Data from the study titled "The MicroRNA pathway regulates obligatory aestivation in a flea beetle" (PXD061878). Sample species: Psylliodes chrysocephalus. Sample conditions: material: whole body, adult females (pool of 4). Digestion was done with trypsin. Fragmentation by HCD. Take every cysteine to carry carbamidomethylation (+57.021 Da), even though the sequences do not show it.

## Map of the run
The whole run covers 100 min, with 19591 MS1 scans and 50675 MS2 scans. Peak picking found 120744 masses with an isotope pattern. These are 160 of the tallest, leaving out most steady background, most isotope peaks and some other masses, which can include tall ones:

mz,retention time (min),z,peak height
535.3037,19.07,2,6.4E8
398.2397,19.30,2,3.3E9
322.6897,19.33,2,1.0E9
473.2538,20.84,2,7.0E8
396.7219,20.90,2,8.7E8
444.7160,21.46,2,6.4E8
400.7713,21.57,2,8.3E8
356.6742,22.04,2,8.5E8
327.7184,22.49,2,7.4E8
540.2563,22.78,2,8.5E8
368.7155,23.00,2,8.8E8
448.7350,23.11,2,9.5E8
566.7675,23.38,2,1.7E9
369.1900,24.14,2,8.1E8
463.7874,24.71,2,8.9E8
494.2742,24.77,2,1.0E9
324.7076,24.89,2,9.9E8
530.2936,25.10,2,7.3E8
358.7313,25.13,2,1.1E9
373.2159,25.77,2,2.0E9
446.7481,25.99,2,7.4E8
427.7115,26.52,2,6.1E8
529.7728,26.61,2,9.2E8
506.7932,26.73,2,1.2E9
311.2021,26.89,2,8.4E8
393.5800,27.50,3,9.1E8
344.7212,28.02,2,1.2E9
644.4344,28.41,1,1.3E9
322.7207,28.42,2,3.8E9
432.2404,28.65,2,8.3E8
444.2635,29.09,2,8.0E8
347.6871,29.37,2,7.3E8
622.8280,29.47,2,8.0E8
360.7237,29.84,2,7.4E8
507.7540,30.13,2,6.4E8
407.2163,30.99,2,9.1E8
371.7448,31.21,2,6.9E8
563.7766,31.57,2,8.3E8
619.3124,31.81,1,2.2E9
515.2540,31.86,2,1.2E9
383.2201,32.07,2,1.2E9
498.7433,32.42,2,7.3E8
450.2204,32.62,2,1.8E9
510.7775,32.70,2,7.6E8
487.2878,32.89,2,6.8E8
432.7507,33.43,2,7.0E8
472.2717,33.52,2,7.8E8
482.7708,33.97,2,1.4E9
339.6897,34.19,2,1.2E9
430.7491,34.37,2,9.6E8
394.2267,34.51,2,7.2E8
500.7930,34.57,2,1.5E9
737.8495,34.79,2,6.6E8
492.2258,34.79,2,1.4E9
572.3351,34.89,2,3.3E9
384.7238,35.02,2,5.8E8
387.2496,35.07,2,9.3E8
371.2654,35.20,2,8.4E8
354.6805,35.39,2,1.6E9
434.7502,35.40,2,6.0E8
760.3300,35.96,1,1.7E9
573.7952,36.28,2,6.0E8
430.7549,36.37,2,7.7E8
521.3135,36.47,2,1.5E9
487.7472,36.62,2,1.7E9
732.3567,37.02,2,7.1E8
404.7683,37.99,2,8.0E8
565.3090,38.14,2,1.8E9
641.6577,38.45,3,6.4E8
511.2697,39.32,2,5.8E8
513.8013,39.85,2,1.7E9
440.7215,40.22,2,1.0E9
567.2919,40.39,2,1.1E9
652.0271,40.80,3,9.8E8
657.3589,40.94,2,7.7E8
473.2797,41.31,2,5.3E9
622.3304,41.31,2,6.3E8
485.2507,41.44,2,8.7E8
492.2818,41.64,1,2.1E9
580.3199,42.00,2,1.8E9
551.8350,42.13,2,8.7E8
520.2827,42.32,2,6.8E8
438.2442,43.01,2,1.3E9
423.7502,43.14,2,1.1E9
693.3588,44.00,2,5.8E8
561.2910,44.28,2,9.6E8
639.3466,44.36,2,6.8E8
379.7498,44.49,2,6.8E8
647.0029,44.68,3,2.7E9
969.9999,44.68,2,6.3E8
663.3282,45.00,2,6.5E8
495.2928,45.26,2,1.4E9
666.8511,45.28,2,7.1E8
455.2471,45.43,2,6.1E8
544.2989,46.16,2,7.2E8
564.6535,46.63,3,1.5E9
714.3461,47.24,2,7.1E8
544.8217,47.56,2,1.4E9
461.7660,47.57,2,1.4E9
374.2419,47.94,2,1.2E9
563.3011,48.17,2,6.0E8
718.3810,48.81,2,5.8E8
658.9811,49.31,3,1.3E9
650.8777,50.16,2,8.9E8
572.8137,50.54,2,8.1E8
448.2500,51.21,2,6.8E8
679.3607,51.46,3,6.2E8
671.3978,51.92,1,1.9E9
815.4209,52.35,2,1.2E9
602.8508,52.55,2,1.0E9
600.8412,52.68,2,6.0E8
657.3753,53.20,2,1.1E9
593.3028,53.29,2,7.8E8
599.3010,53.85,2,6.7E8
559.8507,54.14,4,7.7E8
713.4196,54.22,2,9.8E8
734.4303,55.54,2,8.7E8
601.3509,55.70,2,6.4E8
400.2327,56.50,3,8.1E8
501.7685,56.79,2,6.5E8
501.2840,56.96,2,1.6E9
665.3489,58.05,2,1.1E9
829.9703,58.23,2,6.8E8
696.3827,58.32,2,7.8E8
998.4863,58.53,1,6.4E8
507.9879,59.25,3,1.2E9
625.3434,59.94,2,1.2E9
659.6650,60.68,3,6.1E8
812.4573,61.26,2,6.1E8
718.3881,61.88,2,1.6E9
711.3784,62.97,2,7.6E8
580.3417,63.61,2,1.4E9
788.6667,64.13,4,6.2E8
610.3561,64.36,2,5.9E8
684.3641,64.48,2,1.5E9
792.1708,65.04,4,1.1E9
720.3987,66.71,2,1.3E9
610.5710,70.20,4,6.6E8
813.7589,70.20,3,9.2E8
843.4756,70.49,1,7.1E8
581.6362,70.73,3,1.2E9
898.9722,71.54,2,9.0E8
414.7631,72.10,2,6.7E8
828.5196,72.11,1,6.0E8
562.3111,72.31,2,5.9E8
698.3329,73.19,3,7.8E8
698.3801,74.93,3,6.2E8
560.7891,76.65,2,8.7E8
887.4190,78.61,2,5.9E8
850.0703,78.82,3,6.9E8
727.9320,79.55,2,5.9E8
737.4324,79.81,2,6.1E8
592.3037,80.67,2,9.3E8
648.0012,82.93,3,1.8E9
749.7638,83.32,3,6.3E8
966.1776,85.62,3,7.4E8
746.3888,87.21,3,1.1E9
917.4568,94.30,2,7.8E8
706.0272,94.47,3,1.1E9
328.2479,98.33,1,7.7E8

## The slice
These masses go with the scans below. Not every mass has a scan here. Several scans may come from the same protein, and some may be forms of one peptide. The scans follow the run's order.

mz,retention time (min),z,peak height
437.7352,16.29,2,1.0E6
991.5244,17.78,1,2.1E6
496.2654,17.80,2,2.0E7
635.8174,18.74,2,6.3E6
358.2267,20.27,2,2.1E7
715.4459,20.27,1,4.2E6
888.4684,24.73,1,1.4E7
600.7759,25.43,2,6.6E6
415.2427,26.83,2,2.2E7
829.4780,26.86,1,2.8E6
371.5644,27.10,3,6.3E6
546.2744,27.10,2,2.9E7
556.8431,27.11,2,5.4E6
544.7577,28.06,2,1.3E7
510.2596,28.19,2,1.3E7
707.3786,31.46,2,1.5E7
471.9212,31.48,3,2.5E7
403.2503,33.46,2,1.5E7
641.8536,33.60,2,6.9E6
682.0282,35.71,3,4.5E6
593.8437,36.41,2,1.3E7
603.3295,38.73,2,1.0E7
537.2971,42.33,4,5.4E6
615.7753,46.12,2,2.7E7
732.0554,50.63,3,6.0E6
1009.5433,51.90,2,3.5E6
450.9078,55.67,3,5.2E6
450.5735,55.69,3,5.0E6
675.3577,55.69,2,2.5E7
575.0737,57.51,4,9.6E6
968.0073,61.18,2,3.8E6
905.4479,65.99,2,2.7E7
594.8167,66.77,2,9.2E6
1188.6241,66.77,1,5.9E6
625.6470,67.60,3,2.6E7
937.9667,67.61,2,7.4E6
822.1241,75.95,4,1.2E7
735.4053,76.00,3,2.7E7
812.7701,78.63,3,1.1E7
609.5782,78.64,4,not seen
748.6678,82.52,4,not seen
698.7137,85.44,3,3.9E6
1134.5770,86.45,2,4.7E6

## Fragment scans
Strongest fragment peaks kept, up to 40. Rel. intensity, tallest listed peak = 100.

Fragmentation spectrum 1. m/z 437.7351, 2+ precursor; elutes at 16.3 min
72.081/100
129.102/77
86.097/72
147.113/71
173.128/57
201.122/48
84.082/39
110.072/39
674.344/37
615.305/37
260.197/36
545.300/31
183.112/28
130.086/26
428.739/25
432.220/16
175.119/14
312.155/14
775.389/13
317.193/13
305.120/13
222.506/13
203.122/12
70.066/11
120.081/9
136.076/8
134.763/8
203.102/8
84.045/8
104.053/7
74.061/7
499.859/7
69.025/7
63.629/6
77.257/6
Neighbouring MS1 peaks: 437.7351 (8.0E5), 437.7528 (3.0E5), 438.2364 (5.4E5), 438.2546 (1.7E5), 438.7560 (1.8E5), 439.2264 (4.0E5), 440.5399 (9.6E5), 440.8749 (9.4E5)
Assigned peaks:
72.081	imm V
74.061	imm T
84.045	imm E-H2O
86.097	imm L/I
173.128	a2
175.119	y1
183.112	b2-H2O
201.122	b2
312.155	b3-H2O
317.193	y3
432.220	y4
545.300	y5
674.344	y6
775.389	y7
ID: VTEIDAAR
Confidence: high, 99%
Alternatives: none

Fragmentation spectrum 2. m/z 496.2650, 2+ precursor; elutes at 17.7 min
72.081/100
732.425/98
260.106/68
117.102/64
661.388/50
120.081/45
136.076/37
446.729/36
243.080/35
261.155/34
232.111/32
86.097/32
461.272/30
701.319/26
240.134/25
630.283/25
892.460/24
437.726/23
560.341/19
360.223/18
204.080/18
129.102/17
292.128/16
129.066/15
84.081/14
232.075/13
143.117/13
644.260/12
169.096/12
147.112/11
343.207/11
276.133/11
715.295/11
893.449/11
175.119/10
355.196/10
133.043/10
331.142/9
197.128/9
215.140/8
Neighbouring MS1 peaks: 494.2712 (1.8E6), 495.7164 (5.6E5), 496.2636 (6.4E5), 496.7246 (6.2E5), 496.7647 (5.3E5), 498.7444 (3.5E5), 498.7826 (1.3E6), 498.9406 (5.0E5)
Assigned peaks:
72.081	imm V
84.081	imm K-NH3
129.102	y1-H2O
133.043	imm C(cam)
147.112	y1
204.080	internal-CA-CO
232.075	internal-CA
232.111	a2
260.106	b2
261.155	y3
331.142	b3
360.223	y4
437.726	y9-H2O++
446.729	y9++
461.272	y5
560.341	y6
661.388	y7
732.425	y8
892.460	y9
ID: VCATVTVGGK
Confidence: high, 99%
Alternatives: none

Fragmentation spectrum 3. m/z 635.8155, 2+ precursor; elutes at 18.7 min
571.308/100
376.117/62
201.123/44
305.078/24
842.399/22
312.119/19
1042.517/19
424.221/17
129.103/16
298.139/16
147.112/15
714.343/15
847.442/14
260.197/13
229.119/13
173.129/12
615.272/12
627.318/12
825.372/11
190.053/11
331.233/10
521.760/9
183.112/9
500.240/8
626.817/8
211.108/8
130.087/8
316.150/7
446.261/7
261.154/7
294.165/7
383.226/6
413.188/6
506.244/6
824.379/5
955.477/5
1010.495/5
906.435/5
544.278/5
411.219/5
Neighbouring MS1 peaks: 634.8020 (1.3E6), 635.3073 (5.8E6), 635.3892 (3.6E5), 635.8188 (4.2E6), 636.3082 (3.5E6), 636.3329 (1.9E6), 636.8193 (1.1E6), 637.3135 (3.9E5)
Assigned peaks:
129.103	y1-H2O
130.087	y1-NH3
147.112	y1
201.123	a2
211.108	b2-H2O
229.119	b2
298.139	b3-H2O
316.150	b3
411.219	b4-H2O
413.188	y7-NH3++
500.240	y4
521.760	y9++
615.272	y5
626.817	prec-H2O++
627.318	prec-H2O++ isotope
714.343	y6
824.379	y7-H2O
825.372	y7-NH3
842.399	y7
955.477	y8
1042.517	y9
ID: EVSIQVDTHDK
Confidence: high, 99%
Alternatives: none

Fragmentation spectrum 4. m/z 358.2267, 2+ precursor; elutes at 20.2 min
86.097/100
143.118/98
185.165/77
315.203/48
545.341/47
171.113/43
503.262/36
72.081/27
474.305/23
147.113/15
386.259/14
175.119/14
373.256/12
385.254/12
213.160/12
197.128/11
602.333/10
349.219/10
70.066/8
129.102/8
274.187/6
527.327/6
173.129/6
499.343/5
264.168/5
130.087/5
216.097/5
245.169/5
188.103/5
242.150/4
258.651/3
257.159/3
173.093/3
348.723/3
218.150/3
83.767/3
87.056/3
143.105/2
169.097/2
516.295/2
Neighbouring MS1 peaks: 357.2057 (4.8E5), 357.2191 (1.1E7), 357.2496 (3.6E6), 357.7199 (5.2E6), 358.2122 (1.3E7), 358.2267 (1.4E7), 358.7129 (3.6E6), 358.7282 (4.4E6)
Assigned peaks:
72.081	imm V
86.097	imm L/I
143.118	a2
171.113	b2
173.093	internal-AT
175.119	y1
242.150	b3
257.159	y2-NH3
264.168	y5-H2O++
274.187	y2
349.219	prec-H2O++
373.256	y3
474.305	y4
527.327	y5-H2O
545.341	y5
ID: GLATVVR
Confidence: high, 99%
Alternatives: none

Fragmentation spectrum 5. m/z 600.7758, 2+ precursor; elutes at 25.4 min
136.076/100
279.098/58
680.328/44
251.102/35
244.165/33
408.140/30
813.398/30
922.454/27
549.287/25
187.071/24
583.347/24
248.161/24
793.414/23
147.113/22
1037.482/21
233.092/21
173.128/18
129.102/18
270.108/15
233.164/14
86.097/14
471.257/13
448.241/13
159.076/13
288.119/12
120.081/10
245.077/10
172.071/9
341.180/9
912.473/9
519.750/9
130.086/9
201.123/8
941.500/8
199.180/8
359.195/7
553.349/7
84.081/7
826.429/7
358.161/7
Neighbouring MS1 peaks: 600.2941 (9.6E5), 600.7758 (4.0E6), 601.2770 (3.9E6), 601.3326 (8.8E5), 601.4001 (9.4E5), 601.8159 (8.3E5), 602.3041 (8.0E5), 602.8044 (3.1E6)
Assigned peaks:
84.081	imm K-NH3
86.097	imm L/I
129.102	y1-H2O
130.086	y1-NH3
136.076	imm Y
147.113	y1
245.077	internal-DE
248.161	y2
251.102	a2
279.098	b2
358.161	internal-DEL
359.195	y3-H2O
408.140	b3
448.241	y4
549.287	y5
680.328	y6
793.414	y7
922.454	y8
1037.482	y9
ID: YDELMTAETK
Confidence: high, 99%
Alternatives: none

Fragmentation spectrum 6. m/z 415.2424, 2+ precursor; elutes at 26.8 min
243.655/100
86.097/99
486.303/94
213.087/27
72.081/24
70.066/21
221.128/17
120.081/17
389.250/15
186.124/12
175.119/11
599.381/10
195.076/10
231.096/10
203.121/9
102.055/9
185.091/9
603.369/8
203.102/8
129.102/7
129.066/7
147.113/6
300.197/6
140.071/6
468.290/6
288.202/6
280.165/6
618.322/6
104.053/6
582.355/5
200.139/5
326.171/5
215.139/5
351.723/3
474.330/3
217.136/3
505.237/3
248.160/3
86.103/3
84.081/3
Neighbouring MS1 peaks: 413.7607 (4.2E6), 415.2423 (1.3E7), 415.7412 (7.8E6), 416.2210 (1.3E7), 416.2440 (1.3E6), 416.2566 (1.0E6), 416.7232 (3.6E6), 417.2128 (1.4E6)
Assigned peaks:
70.066	imm P
86.097	imm L/I
102.055	a1
175.119	y1
203.102	a2
213.087	b2-H2O
215.139	internal-TL
231.096	b2
243.655	y4++
288.202	y2
300.197	y5++
326.171	b3-H2O
389.250	y3
468.290	y4-H2O
486.303	y4
582.355	y5-NH3
599.381	y5
ID: ETLPTLR
Confidence: fairly high, 90%
Alternatives: none

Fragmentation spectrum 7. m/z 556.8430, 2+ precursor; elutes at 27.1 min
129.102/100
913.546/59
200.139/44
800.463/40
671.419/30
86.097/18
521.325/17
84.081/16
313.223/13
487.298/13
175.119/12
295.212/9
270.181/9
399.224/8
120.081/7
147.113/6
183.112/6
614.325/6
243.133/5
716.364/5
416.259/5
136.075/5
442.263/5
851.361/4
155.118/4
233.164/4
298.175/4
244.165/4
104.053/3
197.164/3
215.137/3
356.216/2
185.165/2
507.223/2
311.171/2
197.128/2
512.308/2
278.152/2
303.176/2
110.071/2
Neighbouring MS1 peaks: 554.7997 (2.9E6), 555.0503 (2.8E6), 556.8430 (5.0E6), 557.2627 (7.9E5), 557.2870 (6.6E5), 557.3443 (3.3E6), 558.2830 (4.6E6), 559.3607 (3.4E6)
Assigned peaks:
84.081	imm K-NH3
86.097	imm L/I
175.119	y1
183.112	b2-NH3
200.139	b2
215.137	internal-LE-CO
243.133	internal-LE
295.212	b3-H2O
303.176	y2
313.223	b3
356.216	internal-LEL
416.259	y3
442.263	b4
487.298	y4
521.325	y9++
671.419	y6
800.463	y7
913.546	y8
ID: AKLELAALQR
Confidence: high, 99%
Alternatives: none

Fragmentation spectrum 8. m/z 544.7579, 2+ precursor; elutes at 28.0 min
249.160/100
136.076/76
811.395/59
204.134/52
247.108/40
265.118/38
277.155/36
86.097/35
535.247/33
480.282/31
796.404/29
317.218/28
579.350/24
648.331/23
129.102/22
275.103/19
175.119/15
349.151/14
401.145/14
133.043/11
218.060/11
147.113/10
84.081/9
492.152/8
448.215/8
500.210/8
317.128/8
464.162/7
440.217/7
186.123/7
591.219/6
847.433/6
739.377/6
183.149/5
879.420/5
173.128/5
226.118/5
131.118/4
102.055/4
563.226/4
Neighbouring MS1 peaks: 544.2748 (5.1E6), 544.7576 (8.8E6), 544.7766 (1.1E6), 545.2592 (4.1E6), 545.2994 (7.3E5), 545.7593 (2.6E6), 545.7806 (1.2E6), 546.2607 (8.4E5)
Assigned peaks:
84.081	imm K-NH3
86.097	imm L/I
102.055	a1
129.102	y1-H2O
133.043	imm C(cam)
136.076	imm Y
147.113	y1
186.123	y2-H2O
204.134	y2
218.060	internal-GC
249.160	internal-YL-CO
265.118	a2
275.103	b2-H2O
277.155	internal-YL
317.128	internal-GCV
317.218	y3
480.282	y4
492.152	b4-H2O
579.350	y5
591.219	b5-H2O
739.377	y6
796.404	y7
ID: EYGCVYLGK
Confidence: high, 99%
Alternatives: none

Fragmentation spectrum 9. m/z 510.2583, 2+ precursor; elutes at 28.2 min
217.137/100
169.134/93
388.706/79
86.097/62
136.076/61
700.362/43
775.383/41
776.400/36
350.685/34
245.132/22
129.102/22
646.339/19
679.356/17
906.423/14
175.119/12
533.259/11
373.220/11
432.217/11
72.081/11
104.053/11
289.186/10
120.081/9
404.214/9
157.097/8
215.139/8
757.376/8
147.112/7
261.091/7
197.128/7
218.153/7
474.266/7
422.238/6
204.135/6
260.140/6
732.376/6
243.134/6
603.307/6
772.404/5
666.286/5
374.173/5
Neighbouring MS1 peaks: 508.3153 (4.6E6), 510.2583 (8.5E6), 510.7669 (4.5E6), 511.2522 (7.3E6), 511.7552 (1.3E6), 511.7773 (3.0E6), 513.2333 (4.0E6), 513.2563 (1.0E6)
Assigned peaks:
86.097	imm L/I
104.053	imm M
129.102	y1-H2O
147.112	y1
217.137	a2
218.153	y2
245.132	b2
289.186	y3
374.173	b3
404.214	y4
533.259	y5
646.339	y6
757.376	y7-H2O
775.383	y7
906.423	y8
ID: LMELEDAAK
Confidence: high, 99%
Alternatives: none

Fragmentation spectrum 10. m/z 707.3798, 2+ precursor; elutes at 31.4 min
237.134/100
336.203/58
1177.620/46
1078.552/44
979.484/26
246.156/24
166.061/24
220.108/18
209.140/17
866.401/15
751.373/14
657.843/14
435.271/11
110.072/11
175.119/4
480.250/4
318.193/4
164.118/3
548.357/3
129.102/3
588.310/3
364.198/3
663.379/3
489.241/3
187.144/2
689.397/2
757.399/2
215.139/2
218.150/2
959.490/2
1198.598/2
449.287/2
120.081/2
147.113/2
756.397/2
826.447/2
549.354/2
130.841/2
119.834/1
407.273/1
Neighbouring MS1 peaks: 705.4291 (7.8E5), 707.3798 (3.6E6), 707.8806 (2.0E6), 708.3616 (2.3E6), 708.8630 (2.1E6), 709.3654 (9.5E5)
Assigned peaks:
110.072	imm H
175.119	y1
209.140	a2
237.134	b2
246.156	y2
318.193	b3-H2O
336.203	b3
435.271	b4
449.287	internal-HVVI
489.241	y4
548.357	b5
588.310	y5
657.843	y11++
663.379	b6
751.373	y6
826.447	b7
866.401	y7
979.484	y8
1078.552	y9
1177.620	y10
ID: VHVVIDYVQDAR
Confidence: high, 99%
Alternatives: none

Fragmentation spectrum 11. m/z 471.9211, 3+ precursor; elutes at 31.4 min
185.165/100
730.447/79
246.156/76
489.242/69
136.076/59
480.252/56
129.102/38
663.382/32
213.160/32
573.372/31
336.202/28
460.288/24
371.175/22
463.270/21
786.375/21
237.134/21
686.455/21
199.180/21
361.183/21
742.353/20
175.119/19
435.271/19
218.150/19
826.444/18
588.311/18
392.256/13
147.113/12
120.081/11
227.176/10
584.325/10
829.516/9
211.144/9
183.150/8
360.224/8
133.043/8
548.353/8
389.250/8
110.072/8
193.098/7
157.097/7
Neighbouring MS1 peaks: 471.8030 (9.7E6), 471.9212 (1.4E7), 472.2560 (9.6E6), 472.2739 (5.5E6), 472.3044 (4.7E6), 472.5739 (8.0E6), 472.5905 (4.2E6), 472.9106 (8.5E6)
Same neutral mass as scan 10, at another charge and at about the same time. Shared peaks include that scan's b4, b5, b6, b7, y1, y2, y4 and y5.
Assigned peaks:
110.072	imm H
136.076	imm Y
175.119	y1
185.165	internal-VI-CO
213.160	internal-VI
237.134	b2
246.156	y2
336.202	b3
361.183	y3
435.271	b4
489.242	y4
548.353	b5
588.311	y5
663.382	b6
826.444	b7
ID: VHVVIDYVQDAR
Confidence: high, 99%
Alternatives: none

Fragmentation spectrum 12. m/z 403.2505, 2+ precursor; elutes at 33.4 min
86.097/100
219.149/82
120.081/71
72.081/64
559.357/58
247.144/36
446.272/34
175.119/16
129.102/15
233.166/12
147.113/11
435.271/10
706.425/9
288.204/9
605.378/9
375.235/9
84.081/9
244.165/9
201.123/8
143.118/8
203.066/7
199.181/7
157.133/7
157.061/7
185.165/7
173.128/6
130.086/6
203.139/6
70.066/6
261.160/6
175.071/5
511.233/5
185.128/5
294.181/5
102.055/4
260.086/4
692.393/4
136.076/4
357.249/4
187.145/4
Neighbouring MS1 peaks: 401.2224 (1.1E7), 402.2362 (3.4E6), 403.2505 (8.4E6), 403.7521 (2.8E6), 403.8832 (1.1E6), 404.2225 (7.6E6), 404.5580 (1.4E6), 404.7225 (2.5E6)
Assigned peaks:
72.081	imm V
86.097	imm L/I
120.081	imm F
157.133	internal-LA-CO
173.128	internal-SI-CO
175.119	y1
185.128	internal-LA
201.123	internal-SI
219.149	a2
233.166	internal-FL-CO
247.144	b2
261.160	internal-FL
288.204	y2
375.235	y3
446.272	y4
559.357	y5
706.425	y6
ID: VFLASIR
Confidence: high, 99%
Alternatives: none

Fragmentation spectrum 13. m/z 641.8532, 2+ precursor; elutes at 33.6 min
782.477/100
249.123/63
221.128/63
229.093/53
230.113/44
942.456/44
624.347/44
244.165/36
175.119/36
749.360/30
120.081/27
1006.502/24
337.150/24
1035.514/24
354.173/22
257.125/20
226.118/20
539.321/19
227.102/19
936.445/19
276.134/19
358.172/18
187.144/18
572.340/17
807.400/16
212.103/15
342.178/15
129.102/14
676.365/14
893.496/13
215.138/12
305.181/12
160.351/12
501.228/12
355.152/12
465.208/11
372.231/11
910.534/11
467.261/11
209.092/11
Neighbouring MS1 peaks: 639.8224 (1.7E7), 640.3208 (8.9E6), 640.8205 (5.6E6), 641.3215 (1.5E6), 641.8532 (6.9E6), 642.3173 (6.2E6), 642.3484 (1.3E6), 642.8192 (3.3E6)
Assigned peaks:
129.102	y1-H2O
227.102	b2-H2O
244.165	y2
358.172	internal-TQQ
467.261	internal-QQPI
501.228	b4
539.321	internal-PITVQ
572.340	y5
782.477	y7
910.534	y8
ID: [+42.0106]-TTQQPITVQPK
Confidence: high, 99%
Alternatives: none

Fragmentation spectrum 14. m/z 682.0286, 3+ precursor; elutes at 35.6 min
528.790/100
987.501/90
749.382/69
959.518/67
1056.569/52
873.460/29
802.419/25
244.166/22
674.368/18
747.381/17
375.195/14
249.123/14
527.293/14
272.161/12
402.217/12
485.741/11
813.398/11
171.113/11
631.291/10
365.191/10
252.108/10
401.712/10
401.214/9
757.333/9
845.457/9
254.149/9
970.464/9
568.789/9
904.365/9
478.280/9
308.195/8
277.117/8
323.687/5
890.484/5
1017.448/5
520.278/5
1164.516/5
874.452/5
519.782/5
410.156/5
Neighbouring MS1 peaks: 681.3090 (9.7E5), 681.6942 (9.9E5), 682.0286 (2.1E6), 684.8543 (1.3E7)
Assigned peaks:
244.166	y2
249.123	internal-EF-CO
277.117	internal-EF
308.195	internal-PPL
375.195	y7++
401.712	b6++
402.217	b6++ isotope
485.741	b8-NH3++
519.782	y10-H2O++
520.278	y10-NH3++
527.293	b4
528.790	y10++
674.368	b5
749.382	y7
802.419	b6
845.457	a7
873.460	b7
959.518	y9
970.464	b8-NH3
987.501	b8
1056.569	y10
ID: LRQEFQANPPLPGSYTPK via the M+1 peak
Confidence: fairly high, 90%
Alternatives: none

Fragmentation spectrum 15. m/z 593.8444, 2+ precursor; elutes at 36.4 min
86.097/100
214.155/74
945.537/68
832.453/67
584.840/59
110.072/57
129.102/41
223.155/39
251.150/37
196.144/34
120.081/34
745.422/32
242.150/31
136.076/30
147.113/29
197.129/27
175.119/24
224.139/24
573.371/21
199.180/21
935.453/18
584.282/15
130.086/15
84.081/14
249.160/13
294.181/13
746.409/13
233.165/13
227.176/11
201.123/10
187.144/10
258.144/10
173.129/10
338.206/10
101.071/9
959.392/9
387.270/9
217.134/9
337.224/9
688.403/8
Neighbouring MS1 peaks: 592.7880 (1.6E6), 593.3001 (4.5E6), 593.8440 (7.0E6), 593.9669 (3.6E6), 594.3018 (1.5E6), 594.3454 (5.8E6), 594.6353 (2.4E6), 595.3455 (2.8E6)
Assigned peaks:
86.097	imm L/I
101.071	a1
173.129	internal-LS-CO
175.119	y1
199.180	internal-IL-CO
201.123	internal-LS
214.155	a2
224.139	b2-H2O
227.176	internal-IL
242.150	b2
258.144	internal-LSG
337.224	b3-H2O
338.206	b3-NH3
387.270	y3
573.371	y5
584.840	prec-H2O++
688.403	y6
745.422	y7
832.453	y8
945.537	y9
ID: QILSGDSVIVR
Confidence: high, 99%
Alternatives: none

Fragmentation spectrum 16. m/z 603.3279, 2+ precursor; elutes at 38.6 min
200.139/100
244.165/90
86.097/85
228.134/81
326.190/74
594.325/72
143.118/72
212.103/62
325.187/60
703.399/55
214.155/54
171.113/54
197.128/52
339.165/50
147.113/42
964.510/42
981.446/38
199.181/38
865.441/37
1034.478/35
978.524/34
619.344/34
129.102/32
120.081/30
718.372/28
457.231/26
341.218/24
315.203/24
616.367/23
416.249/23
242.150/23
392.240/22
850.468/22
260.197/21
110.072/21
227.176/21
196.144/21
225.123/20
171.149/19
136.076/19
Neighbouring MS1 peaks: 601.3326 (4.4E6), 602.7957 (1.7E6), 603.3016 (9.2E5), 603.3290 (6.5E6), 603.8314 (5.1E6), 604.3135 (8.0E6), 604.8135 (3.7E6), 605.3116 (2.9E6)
Assigned peaks:
86.097	imm L/I
120.081	imm F
129.102	y1-H2O
147.113	y1
214.155	a2
225.123	b2-NH3
242.150	b2
244.165	y2
315.203	y3
339.165	b3-NH3
416.249	y4
594.325	prec-H2O++
616.367	y6
703.399	y7
850.468	y8
964.510	y9
ID: QLNFSSITAPK
Confidence: high, 99%
Alternatives: none

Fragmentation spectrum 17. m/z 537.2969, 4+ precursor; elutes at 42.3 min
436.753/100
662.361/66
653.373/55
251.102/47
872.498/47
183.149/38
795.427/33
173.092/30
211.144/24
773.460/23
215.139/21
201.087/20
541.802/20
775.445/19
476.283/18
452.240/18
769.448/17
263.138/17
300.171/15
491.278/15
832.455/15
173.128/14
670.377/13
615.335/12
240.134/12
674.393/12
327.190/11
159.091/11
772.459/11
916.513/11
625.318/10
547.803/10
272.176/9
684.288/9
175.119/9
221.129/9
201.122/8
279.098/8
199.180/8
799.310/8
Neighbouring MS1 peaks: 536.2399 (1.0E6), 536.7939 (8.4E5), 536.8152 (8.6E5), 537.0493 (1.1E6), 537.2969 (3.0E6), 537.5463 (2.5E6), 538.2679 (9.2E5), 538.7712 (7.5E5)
Assigned peaks:
175.119	y1
327.190	y6++
491.278	y9++
541.802	y10++
615.335	y11++
653.373	y6
670.377	b6
769.448	b7
795.427	b14++
916.513	b8
ID: KLIGEEVFFTAEKPPNAVR via the M+1 peak
Confidence: fairly high, 90%
Alternatives: none

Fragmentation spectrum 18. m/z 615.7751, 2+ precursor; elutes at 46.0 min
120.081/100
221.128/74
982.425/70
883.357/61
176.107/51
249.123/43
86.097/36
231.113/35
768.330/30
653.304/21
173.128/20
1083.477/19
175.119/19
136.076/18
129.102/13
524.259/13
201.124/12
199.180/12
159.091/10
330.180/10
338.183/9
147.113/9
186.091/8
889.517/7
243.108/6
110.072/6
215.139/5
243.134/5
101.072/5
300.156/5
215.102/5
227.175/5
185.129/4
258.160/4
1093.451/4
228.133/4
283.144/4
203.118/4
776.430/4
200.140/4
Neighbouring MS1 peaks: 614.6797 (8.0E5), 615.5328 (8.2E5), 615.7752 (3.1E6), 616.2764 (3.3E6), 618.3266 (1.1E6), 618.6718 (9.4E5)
Assigned peaks:
120.081	imm F
136.076	imm Y
159.091	imm W
173.128	internal-TV-CO
175.119	y1
201.124	internal-TV
215.102	internal-VD
221.128	a2
231.113	b2-H2O
249.123	b2
330.180	b3-H2O
338.183	y2
524.259	y3
653.304	y4
768.330	y5
883.357	y6
982.425	y7
1083.477	y8
ID: FTVDDEWYR
Confidence: high, 99%
Alternatives: none

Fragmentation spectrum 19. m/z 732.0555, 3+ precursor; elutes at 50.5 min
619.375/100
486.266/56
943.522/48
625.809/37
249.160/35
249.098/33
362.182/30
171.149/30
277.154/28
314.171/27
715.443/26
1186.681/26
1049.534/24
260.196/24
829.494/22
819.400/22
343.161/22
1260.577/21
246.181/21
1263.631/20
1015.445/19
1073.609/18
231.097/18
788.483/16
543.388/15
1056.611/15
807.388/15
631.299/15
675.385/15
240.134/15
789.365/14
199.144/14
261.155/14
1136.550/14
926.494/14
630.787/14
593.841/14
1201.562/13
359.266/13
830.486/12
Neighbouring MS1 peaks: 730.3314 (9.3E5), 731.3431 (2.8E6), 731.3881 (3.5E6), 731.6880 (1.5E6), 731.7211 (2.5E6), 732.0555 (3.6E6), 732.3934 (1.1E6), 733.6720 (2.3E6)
Assigned peaks:
240.134	b2-H2O
260.196	y2
359.266	y3
543.388	y5
715.443	y7
789.365	b7-H2O
807.388	b7
829.494	y8
926.494	y9-NH3
943.522	y9
1056.611	y10
1136.550	b10
ID: EKEFTATVTEINNGDALVLK via the M+2 peak
Confidence: fairly high, 90%
Alternatives: none

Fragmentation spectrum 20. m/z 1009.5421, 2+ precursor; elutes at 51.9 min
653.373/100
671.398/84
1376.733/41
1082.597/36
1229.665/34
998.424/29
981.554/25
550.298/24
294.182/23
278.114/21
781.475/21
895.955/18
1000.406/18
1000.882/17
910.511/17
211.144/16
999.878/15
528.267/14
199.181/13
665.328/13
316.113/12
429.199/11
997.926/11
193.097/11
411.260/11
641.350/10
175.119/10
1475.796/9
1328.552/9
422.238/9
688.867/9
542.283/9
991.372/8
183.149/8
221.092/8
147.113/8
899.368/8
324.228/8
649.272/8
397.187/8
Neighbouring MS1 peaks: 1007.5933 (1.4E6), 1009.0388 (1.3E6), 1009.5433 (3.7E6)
Assigned peaks:
175.119	y1
199.181	a2
316.113	internal-GEE
429.199	internal-IGEE
542.283	b5
641.350	b6
653.373	y6
688.867	y12++
781.475	y7
895.955	y16++
910.511	y8
981.554	y9
1082.597	y10
1229.665	y11
1376.733	y12
1475.796	y13
ID: LIGEEVFFTAEKPPNAVR via the M+1 peak
Confidence: high, 99%
Alternatives: none

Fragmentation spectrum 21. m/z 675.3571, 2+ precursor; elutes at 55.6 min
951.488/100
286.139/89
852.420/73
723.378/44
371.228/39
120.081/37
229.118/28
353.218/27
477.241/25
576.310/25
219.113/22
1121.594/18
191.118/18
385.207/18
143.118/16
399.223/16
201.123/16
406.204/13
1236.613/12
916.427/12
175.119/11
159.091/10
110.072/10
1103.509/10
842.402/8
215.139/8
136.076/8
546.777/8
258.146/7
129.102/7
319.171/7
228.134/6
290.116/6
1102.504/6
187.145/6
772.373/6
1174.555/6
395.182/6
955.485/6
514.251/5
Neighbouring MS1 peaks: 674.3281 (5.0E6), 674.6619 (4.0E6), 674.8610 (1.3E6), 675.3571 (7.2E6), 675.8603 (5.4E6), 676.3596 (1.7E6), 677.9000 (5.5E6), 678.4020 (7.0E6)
Assigned peaks:
120.081	imm F
175.119	y1
201.123	a2
229.118	b2
258.146	a3
286.139	b3
319.171	y3
371.228	a4
385.207	internal-DGIV
399.223	b4
406.204	y4
477.241	y5
576.310	y6
723.378	y7
852.420	y8
951.488	y9
1121.594	y11
1236.613	y12
ID: IDGIVEFVASGSR
Confidence: high, 99%
Alternatives: none

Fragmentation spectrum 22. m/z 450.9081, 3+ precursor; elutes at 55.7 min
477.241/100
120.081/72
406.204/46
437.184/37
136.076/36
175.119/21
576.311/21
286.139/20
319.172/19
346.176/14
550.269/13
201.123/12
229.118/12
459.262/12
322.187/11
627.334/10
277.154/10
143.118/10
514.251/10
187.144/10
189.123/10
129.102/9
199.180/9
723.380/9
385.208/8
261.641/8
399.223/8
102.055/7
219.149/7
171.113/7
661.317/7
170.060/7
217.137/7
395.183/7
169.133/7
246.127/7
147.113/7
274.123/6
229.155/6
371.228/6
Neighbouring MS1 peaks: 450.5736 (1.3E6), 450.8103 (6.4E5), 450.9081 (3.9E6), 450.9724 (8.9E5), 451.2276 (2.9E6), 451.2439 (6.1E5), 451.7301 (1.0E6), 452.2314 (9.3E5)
Assigned peaks:
102.055	imm E
120.081	imm F
143.118	internal-GI-CO
171.113	internal-GI
175.119	y1
201.123	a2
229.118	b2
286.139	b3
319.172	y3
371.228	a4
385.208	internal-DGIV
399.223	b4
406.204	y4
477.241	y5
576.311	y6
627.334	b6
723.380	y7
ID: IDGIVEFVASGSR via the M+1 peak
Confidence: high, 99%
Alternatives: none

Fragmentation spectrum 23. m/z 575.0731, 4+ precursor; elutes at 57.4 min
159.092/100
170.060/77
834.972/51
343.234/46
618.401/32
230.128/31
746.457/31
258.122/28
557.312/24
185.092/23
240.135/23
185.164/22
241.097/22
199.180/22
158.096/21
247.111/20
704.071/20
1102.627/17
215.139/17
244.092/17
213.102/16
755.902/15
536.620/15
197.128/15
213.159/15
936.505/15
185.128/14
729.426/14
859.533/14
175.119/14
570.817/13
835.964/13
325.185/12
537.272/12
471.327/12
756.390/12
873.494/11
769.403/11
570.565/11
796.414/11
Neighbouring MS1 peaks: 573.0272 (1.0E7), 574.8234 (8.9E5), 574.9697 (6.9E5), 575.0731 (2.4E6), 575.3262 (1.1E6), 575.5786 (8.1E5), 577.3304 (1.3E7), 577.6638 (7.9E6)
Assigned peaks:
159.092	imm W
185.128	internal-AI
185.164	internal-LV-CO
197.128	internal-PV
213.159	internal-LV
230.128	a2
244.092	internal-DQ
258.122	b2
343.234	y3
471.327	y4
570.565	prec-NH3++++
570.817	prec-NH3++++ isotope
618.401	y5
704.071	y18+++
729.426	y6-NH3
746.457	y6
834.972	y14++
859.533	y7
1102.627	y9
ID: WAIEKPQELVDQLQFKPVK via the M+1 peak
Confidence: high, 99%
Alternatives: none

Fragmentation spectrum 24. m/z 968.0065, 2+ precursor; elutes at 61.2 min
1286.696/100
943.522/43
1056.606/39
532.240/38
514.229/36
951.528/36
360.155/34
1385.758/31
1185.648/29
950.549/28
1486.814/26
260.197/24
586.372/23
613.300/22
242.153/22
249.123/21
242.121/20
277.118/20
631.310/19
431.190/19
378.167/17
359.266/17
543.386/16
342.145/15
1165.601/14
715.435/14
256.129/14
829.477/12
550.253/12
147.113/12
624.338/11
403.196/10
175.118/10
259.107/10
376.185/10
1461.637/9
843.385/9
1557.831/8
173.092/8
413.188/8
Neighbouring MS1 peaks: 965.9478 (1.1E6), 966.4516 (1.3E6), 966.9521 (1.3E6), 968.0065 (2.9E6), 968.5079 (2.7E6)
Assigned peaks:
147.113	y1
173.092	internal-TA
249.123	a2
259.107	b2-H2O
260.197	y2
277.118	b2
359.266	y3
360.155	b3-H2O
378.167	b3
431.190	b4-H2O
532.240	b5-H2O
543.386	y5
550.253	b5
631.310	b6-H2O
715.435	y7
829.477	y8
943.522	y9
1056.606	y10
1185.648	y11
1286.696	y12
1385.758	y13
1486.814	y14
ID: EFTATVTEINNGDALVLK
Confidence: high, 99%
Alternatives: none

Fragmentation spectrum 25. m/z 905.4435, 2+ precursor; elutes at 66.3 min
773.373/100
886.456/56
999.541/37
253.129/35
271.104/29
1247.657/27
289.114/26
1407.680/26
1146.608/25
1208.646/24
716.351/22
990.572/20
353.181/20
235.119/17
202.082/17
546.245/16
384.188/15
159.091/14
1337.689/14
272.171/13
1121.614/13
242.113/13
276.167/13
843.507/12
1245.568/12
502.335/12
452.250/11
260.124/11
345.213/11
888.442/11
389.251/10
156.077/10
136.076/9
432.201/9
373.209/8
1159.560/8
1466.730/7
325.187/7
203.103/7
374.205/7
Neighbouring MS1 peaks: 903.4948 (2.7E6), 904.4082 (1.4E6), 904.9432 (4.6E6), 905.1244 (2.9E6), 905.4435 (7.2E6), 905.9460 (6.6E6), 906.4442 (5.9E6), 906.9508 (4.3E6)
Assigned peaks:
202.082	b2
271.104	b3-H2O
272.171	y2
289.114	b3
384.188	b4-H2O
432.201	y3
546.245	y4
716.351	y6
773.373	y7
886.456	y8
999.541	y9
1146.608	y10
1247.657	y11
1407.680	y12
ID: SNSLCTFLLGGINCPR via the M+1 peak
Confidence: high, 99%
Alternatives: none

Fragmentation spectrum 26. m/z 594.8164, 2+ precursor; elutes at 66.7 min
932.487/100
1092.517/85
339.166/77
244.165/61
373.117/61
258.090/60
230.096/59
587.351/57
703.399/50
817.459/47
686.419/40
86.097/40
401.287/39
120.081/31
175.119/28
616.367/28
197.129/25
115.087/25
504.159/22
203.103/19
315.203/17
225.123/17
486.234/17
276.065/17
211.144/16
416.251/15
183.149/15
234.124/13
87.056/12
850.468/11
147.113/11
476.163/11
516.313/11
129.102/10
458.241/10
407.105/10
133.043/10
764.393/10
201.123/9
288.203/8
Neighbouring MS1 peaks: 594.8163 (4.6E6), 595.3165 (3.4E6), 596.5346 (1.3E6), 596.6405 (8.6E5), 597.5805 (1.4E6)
Compared with scan 16, this peptide measures about 17.02 Da lighter. Recurring here: that scan's y1, y2, y3, y4, y6, y7 and y8. Moved by the same mass: that scan's b2 to 225.123.
Assigned peaks:
86.097	imm L/I
87.056	imm N
120.081	imm F
129.102	y1-H2O
147.113	y1
197.129	a2
225.123	b2
244.165	y2
315.203	y3
339.166	b3
416.251	y4
458.241	a4
486.234	b4
616.367	y6
703.399	y7
850.468	y8
ID: [-17.0265]-QLNFSSITAPK
Confidence: high, 99%
Alternatives: none

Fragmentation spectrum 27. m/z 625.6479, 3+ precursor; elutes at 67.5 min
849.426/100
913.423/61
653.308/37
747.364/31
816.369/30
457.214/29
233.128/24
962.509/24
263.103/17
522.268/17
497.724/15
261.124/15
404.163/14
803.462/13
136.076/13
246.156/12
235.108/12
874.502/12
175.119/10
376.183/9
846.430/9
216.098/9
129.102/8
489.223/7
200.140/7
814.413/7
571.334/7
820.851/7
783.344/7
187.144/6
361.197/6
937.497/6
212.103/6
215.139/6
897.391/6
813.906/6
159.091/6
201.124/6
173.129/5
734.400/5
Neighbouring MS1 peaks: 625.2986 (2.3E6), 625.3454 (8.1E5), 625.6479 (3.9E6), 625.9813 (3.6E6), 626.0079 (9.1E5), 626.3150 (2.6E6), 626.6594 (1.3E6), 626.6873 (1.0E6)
Assigned peaks:
136.076	imm Y
175.119	y1
233.128	internal-PY-CO
246.156	y2
261.124	internal-PY
361.197	b3
457.214	y7++
522.268	y4
571.334	b5
653.308	y5
734.400	b6
816.369	y6
849.426	b7
913.423	y7
962.509	b8
ID: GFRPLYDIPYMFEAR
Confidence: high, 99%
Alternatives: none

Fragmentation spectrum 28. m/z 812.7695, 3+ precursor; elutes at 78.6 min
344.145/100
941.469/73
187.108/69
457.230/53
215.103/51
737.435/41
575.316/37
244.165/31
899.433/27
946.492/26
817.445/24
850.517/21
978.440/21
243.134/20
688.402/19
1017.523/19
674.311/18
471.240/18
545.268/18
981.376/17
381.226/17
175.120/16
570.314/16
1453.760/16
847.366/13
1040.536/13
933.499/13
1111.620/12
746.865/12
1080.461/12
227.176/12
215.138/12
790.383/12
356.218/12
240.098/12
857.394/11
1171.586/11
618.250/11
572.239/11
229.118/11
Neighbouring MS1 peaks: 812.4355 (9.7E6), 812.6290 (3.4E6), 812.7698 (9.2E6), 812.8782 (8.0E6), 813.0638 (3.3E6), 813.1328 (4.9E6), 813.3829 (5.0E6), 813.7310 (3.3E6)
Assigned peaks:
187.108	a2
215.103	b2
215.138	internal-EI-CO
227.176	internal-II
229.118	internal-VE
243.134	internal-EI
244.165	y2
344.145	b3
356.218	internal-EII
381.226	y3
457.230	b4
570.314	b5
737.435	y7
850.517	y8
933.499	y17++
1111.620	y10
1453.760	y13
ID: DVEIILEAVNNNNFIGTVVHPK via the M+1 peak
Confidence: fairly high, 90%
Alternatives: none

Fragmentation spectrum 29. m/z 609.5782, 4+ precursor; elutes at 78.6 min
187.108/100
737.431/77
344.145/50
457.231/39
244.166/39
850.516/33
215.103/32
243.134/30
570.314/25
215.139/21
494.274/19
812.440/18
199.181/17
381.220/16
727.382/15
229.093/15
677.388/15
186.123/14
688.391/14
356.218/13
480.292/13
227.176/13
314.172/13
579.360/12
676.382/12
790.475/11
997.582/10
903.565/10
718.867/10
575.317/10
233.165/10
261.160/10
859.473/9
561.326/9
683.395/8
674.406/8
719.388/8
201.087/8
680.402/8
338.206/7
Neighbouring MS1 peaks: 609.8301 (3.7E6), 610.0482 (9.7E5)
Assigned peaks:
187.108	a2
199.181	internal-II-CO
201.087	internal-EA
215.103	b2
215.139	internal-EI-CO
227.176	internal-II
229.093	internal-NN
233.165	internal-FI-CO
243.134	internal-EI
244.166	y2
261.160	internal-FI
314.172	internal-LEA
338.206	internal-EII-H2O
344.145	b3
356.218	internal-EII
381.220	y3
457.231	b4
480.292	y4
570.314	b5
579.360	y5
680.402	y6
683.395	b6
718.867	y13-NH3++
727.382	y13++
737.431	y7
812.440	b7
850.516	y8
997.582	y9
ID: DVEIILEAVNNNNFIGTVVHPK
Confidence: high, 99%
Alternatives: none

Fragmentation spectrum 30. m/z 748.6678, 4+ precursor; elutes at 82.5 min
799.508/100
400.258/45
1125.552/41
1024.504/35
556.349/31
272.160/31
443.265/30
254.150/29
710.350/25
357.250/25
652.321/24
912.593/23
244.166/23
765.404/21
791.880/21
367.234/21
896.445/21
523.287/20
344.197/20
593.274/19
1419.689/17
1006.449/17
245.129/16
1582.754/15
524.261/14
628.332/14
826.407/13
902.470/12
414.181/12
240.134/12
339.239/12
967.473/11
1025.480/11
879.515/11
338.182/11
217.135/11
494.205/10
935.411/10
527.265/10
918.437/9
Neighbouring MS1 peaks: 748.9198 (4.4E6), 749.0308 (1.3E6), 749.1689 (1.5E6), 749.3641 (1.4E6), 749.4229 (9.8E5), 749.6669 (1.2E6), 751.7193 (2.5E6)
Assigned peaks:
240.134	internal-PAA
244.166	y2
254.150	b3-H2O
272.160	b3
339.239	y3-H2O
344.197	internal-PFV
357.250	y3
367.234	b4-H2O
400.258	y7++
443.265	internal-PFVV
556.349	internal-PFVVL
799.508	y7
902.470	b17++
912.593	y8
ID: LASLPAAYVSERPFATEYILPFVVLPK
Confidence: low, 60%
Alternatives: none

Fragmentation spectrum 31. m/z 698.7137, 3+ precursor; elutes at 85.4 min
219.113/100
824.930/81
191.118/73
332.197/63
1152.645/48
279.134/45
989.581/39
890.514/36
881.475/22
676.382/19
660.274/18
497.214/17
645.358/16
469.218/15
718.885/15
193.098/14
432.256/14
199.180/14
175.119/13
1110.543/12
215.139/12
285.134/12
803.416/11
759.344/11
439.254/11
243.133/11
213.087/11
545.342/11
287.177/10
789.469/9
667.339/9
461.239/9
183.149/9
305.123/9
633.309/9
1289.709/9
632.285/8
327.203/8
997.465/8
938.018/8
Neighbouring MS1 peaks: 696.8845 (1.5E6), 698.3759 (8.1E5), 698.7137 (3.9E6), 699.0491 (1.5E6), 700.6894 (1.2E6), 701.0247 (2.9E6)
Assigned peaks:
175.119	y1
191.118	a2
213.087	internal-PD
215.139	internal-TL
219.113	b2
285.134	internal-FH
332.197	b3
432.256	y4
439.254	internal-LLPD
497.214	internal-PDFH
545.342	y5
645.358	y11++
660.274	internal-PDFHY
676.382	y6
718.885	y12++
759.344	internal-PDFHYV
789.469	y7
824.930	y14++
881.475	y15++
890.514	y8
938.018	y16++
989.581	y9
1152.645	y10
1289.709	y11
ID: AFLLPDFHYVTLMISGIR via the M+1 peak
Confidence: high, 99%
Alternatives: none

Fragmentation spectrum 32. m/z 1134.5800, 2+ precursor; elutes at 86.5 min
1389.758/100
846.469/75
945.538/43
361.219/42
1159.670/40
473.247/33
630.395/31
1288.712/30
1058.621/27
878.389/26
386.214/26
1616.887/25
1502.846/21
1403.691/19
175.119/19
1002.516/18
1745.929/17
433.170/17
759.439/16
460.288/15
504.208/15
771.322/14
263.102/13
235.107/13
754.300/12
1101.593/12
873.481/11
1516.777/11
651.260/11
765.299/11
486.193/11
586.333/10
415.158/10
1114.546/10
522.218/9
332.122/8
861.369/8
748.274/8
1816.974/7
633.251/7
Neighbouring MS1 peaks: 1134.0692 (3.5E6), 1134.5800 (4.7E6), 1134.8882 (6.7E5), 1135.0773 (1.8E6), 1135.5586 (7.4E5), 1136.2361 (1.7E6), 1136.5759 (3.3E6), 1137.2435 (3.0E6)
Assigned peaks:
175.119	y1
235.107	a2
263.102	b2
332.122	b3-H2O
361.219	y3
433.170	b4-H2O
460.288	y4
504.208	b5-H2O
522.218	b5
630.395	y6
633.251	b6-H2O
651.260	b6
748.274	b7-NH3
759.439	y7
765.299	b7
846.469	y8
861.369	b8-NH3
878.389	b8
945.538	y9
1058.621	y10
1159.670	y11
1288.712	y12
1389.758	y13
1502.846	y14
1616.887	y15
1745.929	y16
1816.974	y17
ID: DFSTAENITETLVSEGLVSVR via the M+1 peak
Confidence: high, 99%
Alternatives: none

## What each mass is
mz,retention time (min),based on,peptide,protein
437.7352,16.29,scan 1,VTEIDAAR,Staphylococcal nuclease domain-containing protein 1 (A0A9P0CYG5)
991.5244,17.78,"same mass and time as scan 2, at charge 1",VCATVTVGGK,Staphylococcal nuclease domain-containing protein 1 (A0A9P0CYG5)
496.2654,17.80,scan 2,VCATVTVGGK,Staphylococcal nuclease domain-containing protein 1 (A0A9P0CYG5)
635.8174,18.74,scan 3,EVSIQVDTHDK,Staphylococcal nuclease domain-containing protein 1 (A0A9P0CYG5)
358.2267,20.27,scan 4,GLATVVR,Staphylococcal nuclease domain-containing protein 1 (A0A9P0CYG5)
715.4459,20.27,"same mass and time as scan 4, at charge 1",GLATVVR,Staphylococcal nuclease domain-containing protein 1 (A0A9P0CYG5)
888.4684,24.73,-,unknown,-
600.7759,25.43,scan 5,YDELMTAETK,Staphylococcal nuclease domain-containing protein 1 (A0A9P0CYG5)
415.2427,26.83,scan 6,ETLPTLR,Staphylococcal nuclease domain-containing protein 1 (A0A9P0CYG5)
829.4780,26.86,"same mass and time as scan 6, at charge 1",ETLPTLR,Staphylococcal nuclease domain-containing protein 1 (A0A9P0CYG5)
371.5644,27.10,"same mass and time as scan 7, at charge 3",AKLELAALQR,Staphylococcal nuclease domain-containing protein 1 (A0A9P0CYG5)
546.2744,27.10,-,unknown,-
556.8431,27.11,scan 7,AKLELAALQR,Staphylococcal nuclease domain-containing protein 1 (A0A9P0CYG5)
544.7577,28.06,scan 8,EYGCVYLGK,Staphylococcal nuclease domain-containing protein 1 (A0A9P0CYG5)
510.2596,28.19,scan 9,LMELEDAAK,Staphylococcal nuclease domain-containing protein 1 (A0A9P0CYG5)
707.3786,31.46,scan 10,VHVVIDYVQDAR,Staphylococcal nuclease domain-containing protein 1 (A0A9P0CYG5)
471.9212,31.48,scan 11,VHVVIDYVQDAR,Staphylococcal nuclease domain-containing protein 1 (A0A9P0CYG5)
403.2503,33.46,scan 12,VFLASIR,Staphylococcal nuclease domain-containing protein 1 (A0A9P0CYG5)
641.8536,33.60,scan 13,[+42.0106]-TTQQPITVQPK,Staphylococcal nuclease domain-containing protein 1 (A0A9P0CYG5)
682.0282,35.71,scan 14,LRQEFQANPPLPGSYTPK via the M+1 peak,Staphylococcal nuclease domain-containing protein 1 (A0A9P0CYG5)
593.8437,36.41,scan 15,QILSGDSVIVR,Staphylococcal nuclease domain-containing protein 1 (A0A9P0CYG5)
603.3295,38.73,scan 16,QLNFSSITAPK,Staphylococcal nuclease domain-containing protein 1 (A0A9P0CYG5)
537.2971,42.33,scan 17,KLIGEEVFFTAEKPPNAVR via the M+1 peak,Staphylococcal nuclease domain-containing protein 1 (A0A9P0CYG5)
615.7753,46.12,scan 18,FTVDDEWYR,Staphylococcal nuclease domain-containing protein 1 (A0A9P0CYG5)
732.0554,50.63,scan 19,EKEFTATVTEINNGDALVLK via the M+2 peak,Staphylococcal nuclease domain-containing protein 1 (A0A9P0CYG5)
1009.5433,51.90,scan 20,LIGEEVFFTAEKPPNAVR via the M+1 peak,Staphylococcal nuclease domain-containing protein 1 (A0A9P0CYG5)
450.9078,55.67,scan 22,IDGIVEFVASGSR via the M+1 peak,Staphylococcal nuclease domain-containing protein 1 (A0A9P0CYG5)
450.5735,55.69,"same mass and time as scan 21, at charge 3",IDGIVEFVASGSR,Staphylococcal nuclease domain-containing protein 1 (A0A9P0CYG5)
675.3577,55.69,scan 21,IDGIVEFVASGSR,Staphylococcal nuclease domain-containing protein 1 (A0A9P0CYG5)
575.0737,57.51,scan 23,WAIEKPQELVDQLQFKPVK via the M+1 peak,Staphylococcal nuclease domain-containing protein 1 (A0A9P0CYG5)
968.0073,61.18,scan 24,EFTATVTEINNGDALVLK,Staphylococcal nuclease domain-containing protein 1 (A0A9P0CYG5)
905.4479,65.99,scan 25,SNSLCTFLLGGINCPR via the M+1 peak,Staphylococcal nuclease domain-containing protein 1 (A0A9P0CYG5)
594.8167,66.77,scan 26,[-17.0265]-QLNFSSITAPK,Staphylococcal nuclease domain-containing protein 1 (A0A9P0CYG5)
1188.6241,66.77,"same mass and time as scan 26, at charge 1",[-17.0265]-QLNFSSITAPK,Staphylococcal nuclease domain-containing protein 1 (A0A9P0CYG5)
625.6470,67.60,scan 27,GFRPLYDIPYMFEAR,Staphylococcal nuclease domain-containing protein 1 (A0A9P0CYG5)
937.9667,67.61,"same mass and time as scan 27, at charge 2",GFRPLYDIPYMFEAR,Staphylococcal nuclease domain-containing protein 1 (A0A9P0CYG5)
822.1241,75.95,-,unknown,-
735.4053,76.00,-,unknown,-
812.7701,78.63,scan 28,DVEIILEAVNNNNFIGTVVHPK via the M+1 peak,Staphylococcal nuclease domain-containing protein 1 (A0A9P0CYG5)
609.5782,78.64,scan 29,DVEIILEAVNNNNFIGTVVHPK,Staphylococcal nuclease domain-containing protein 1 (A0A9P0CYG5)
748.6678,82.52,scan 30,LASLPAAYVSERPFATEYILPFVVLPK (uncertain),"Staphylococcal nuclease domain-containing protein 1 (A0A9P0CYG5), if the peptide is right"
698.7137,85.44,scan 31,AFLLPDFHYVTLMISGIR via the M+1 peak,Staphylococcal nuclease domain-containing protein 1 (A0A9P0CYG5)
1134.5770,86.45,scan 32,DFSTAENITETLVSEGLVSVR via the M+1 peak,Staphylococcal nuclease domain-containing protein 1 (A0A9P0CYG5)

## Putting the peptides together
- Scans 1, 2, 3, 4, 5, 6, 7, 8, 9, 10, 11, 12, 13, 14, 15, 16, 17, 18, 19, 20, 21, 22, 23, 24, 25, 26, 27, 28, 29, 31 and 32: 27 peptides of Staphylococcal nuclease domain-containing protein 1 (PSYICH_LOCUS7864, A0A9P0CYG5). These scans cover residues 2-12, 18-28, 39-49, 77-125, 138-146, 167-185, 199-216, 252-273, 332-351, 360-366, 387-401, 413-424, 431-440, 450-456, 468-477, 496-513, 517-529, 537-552, 581-591, 703-720, 729-737 and 759-765 of its 899 residues. Scan 30 may belong here too.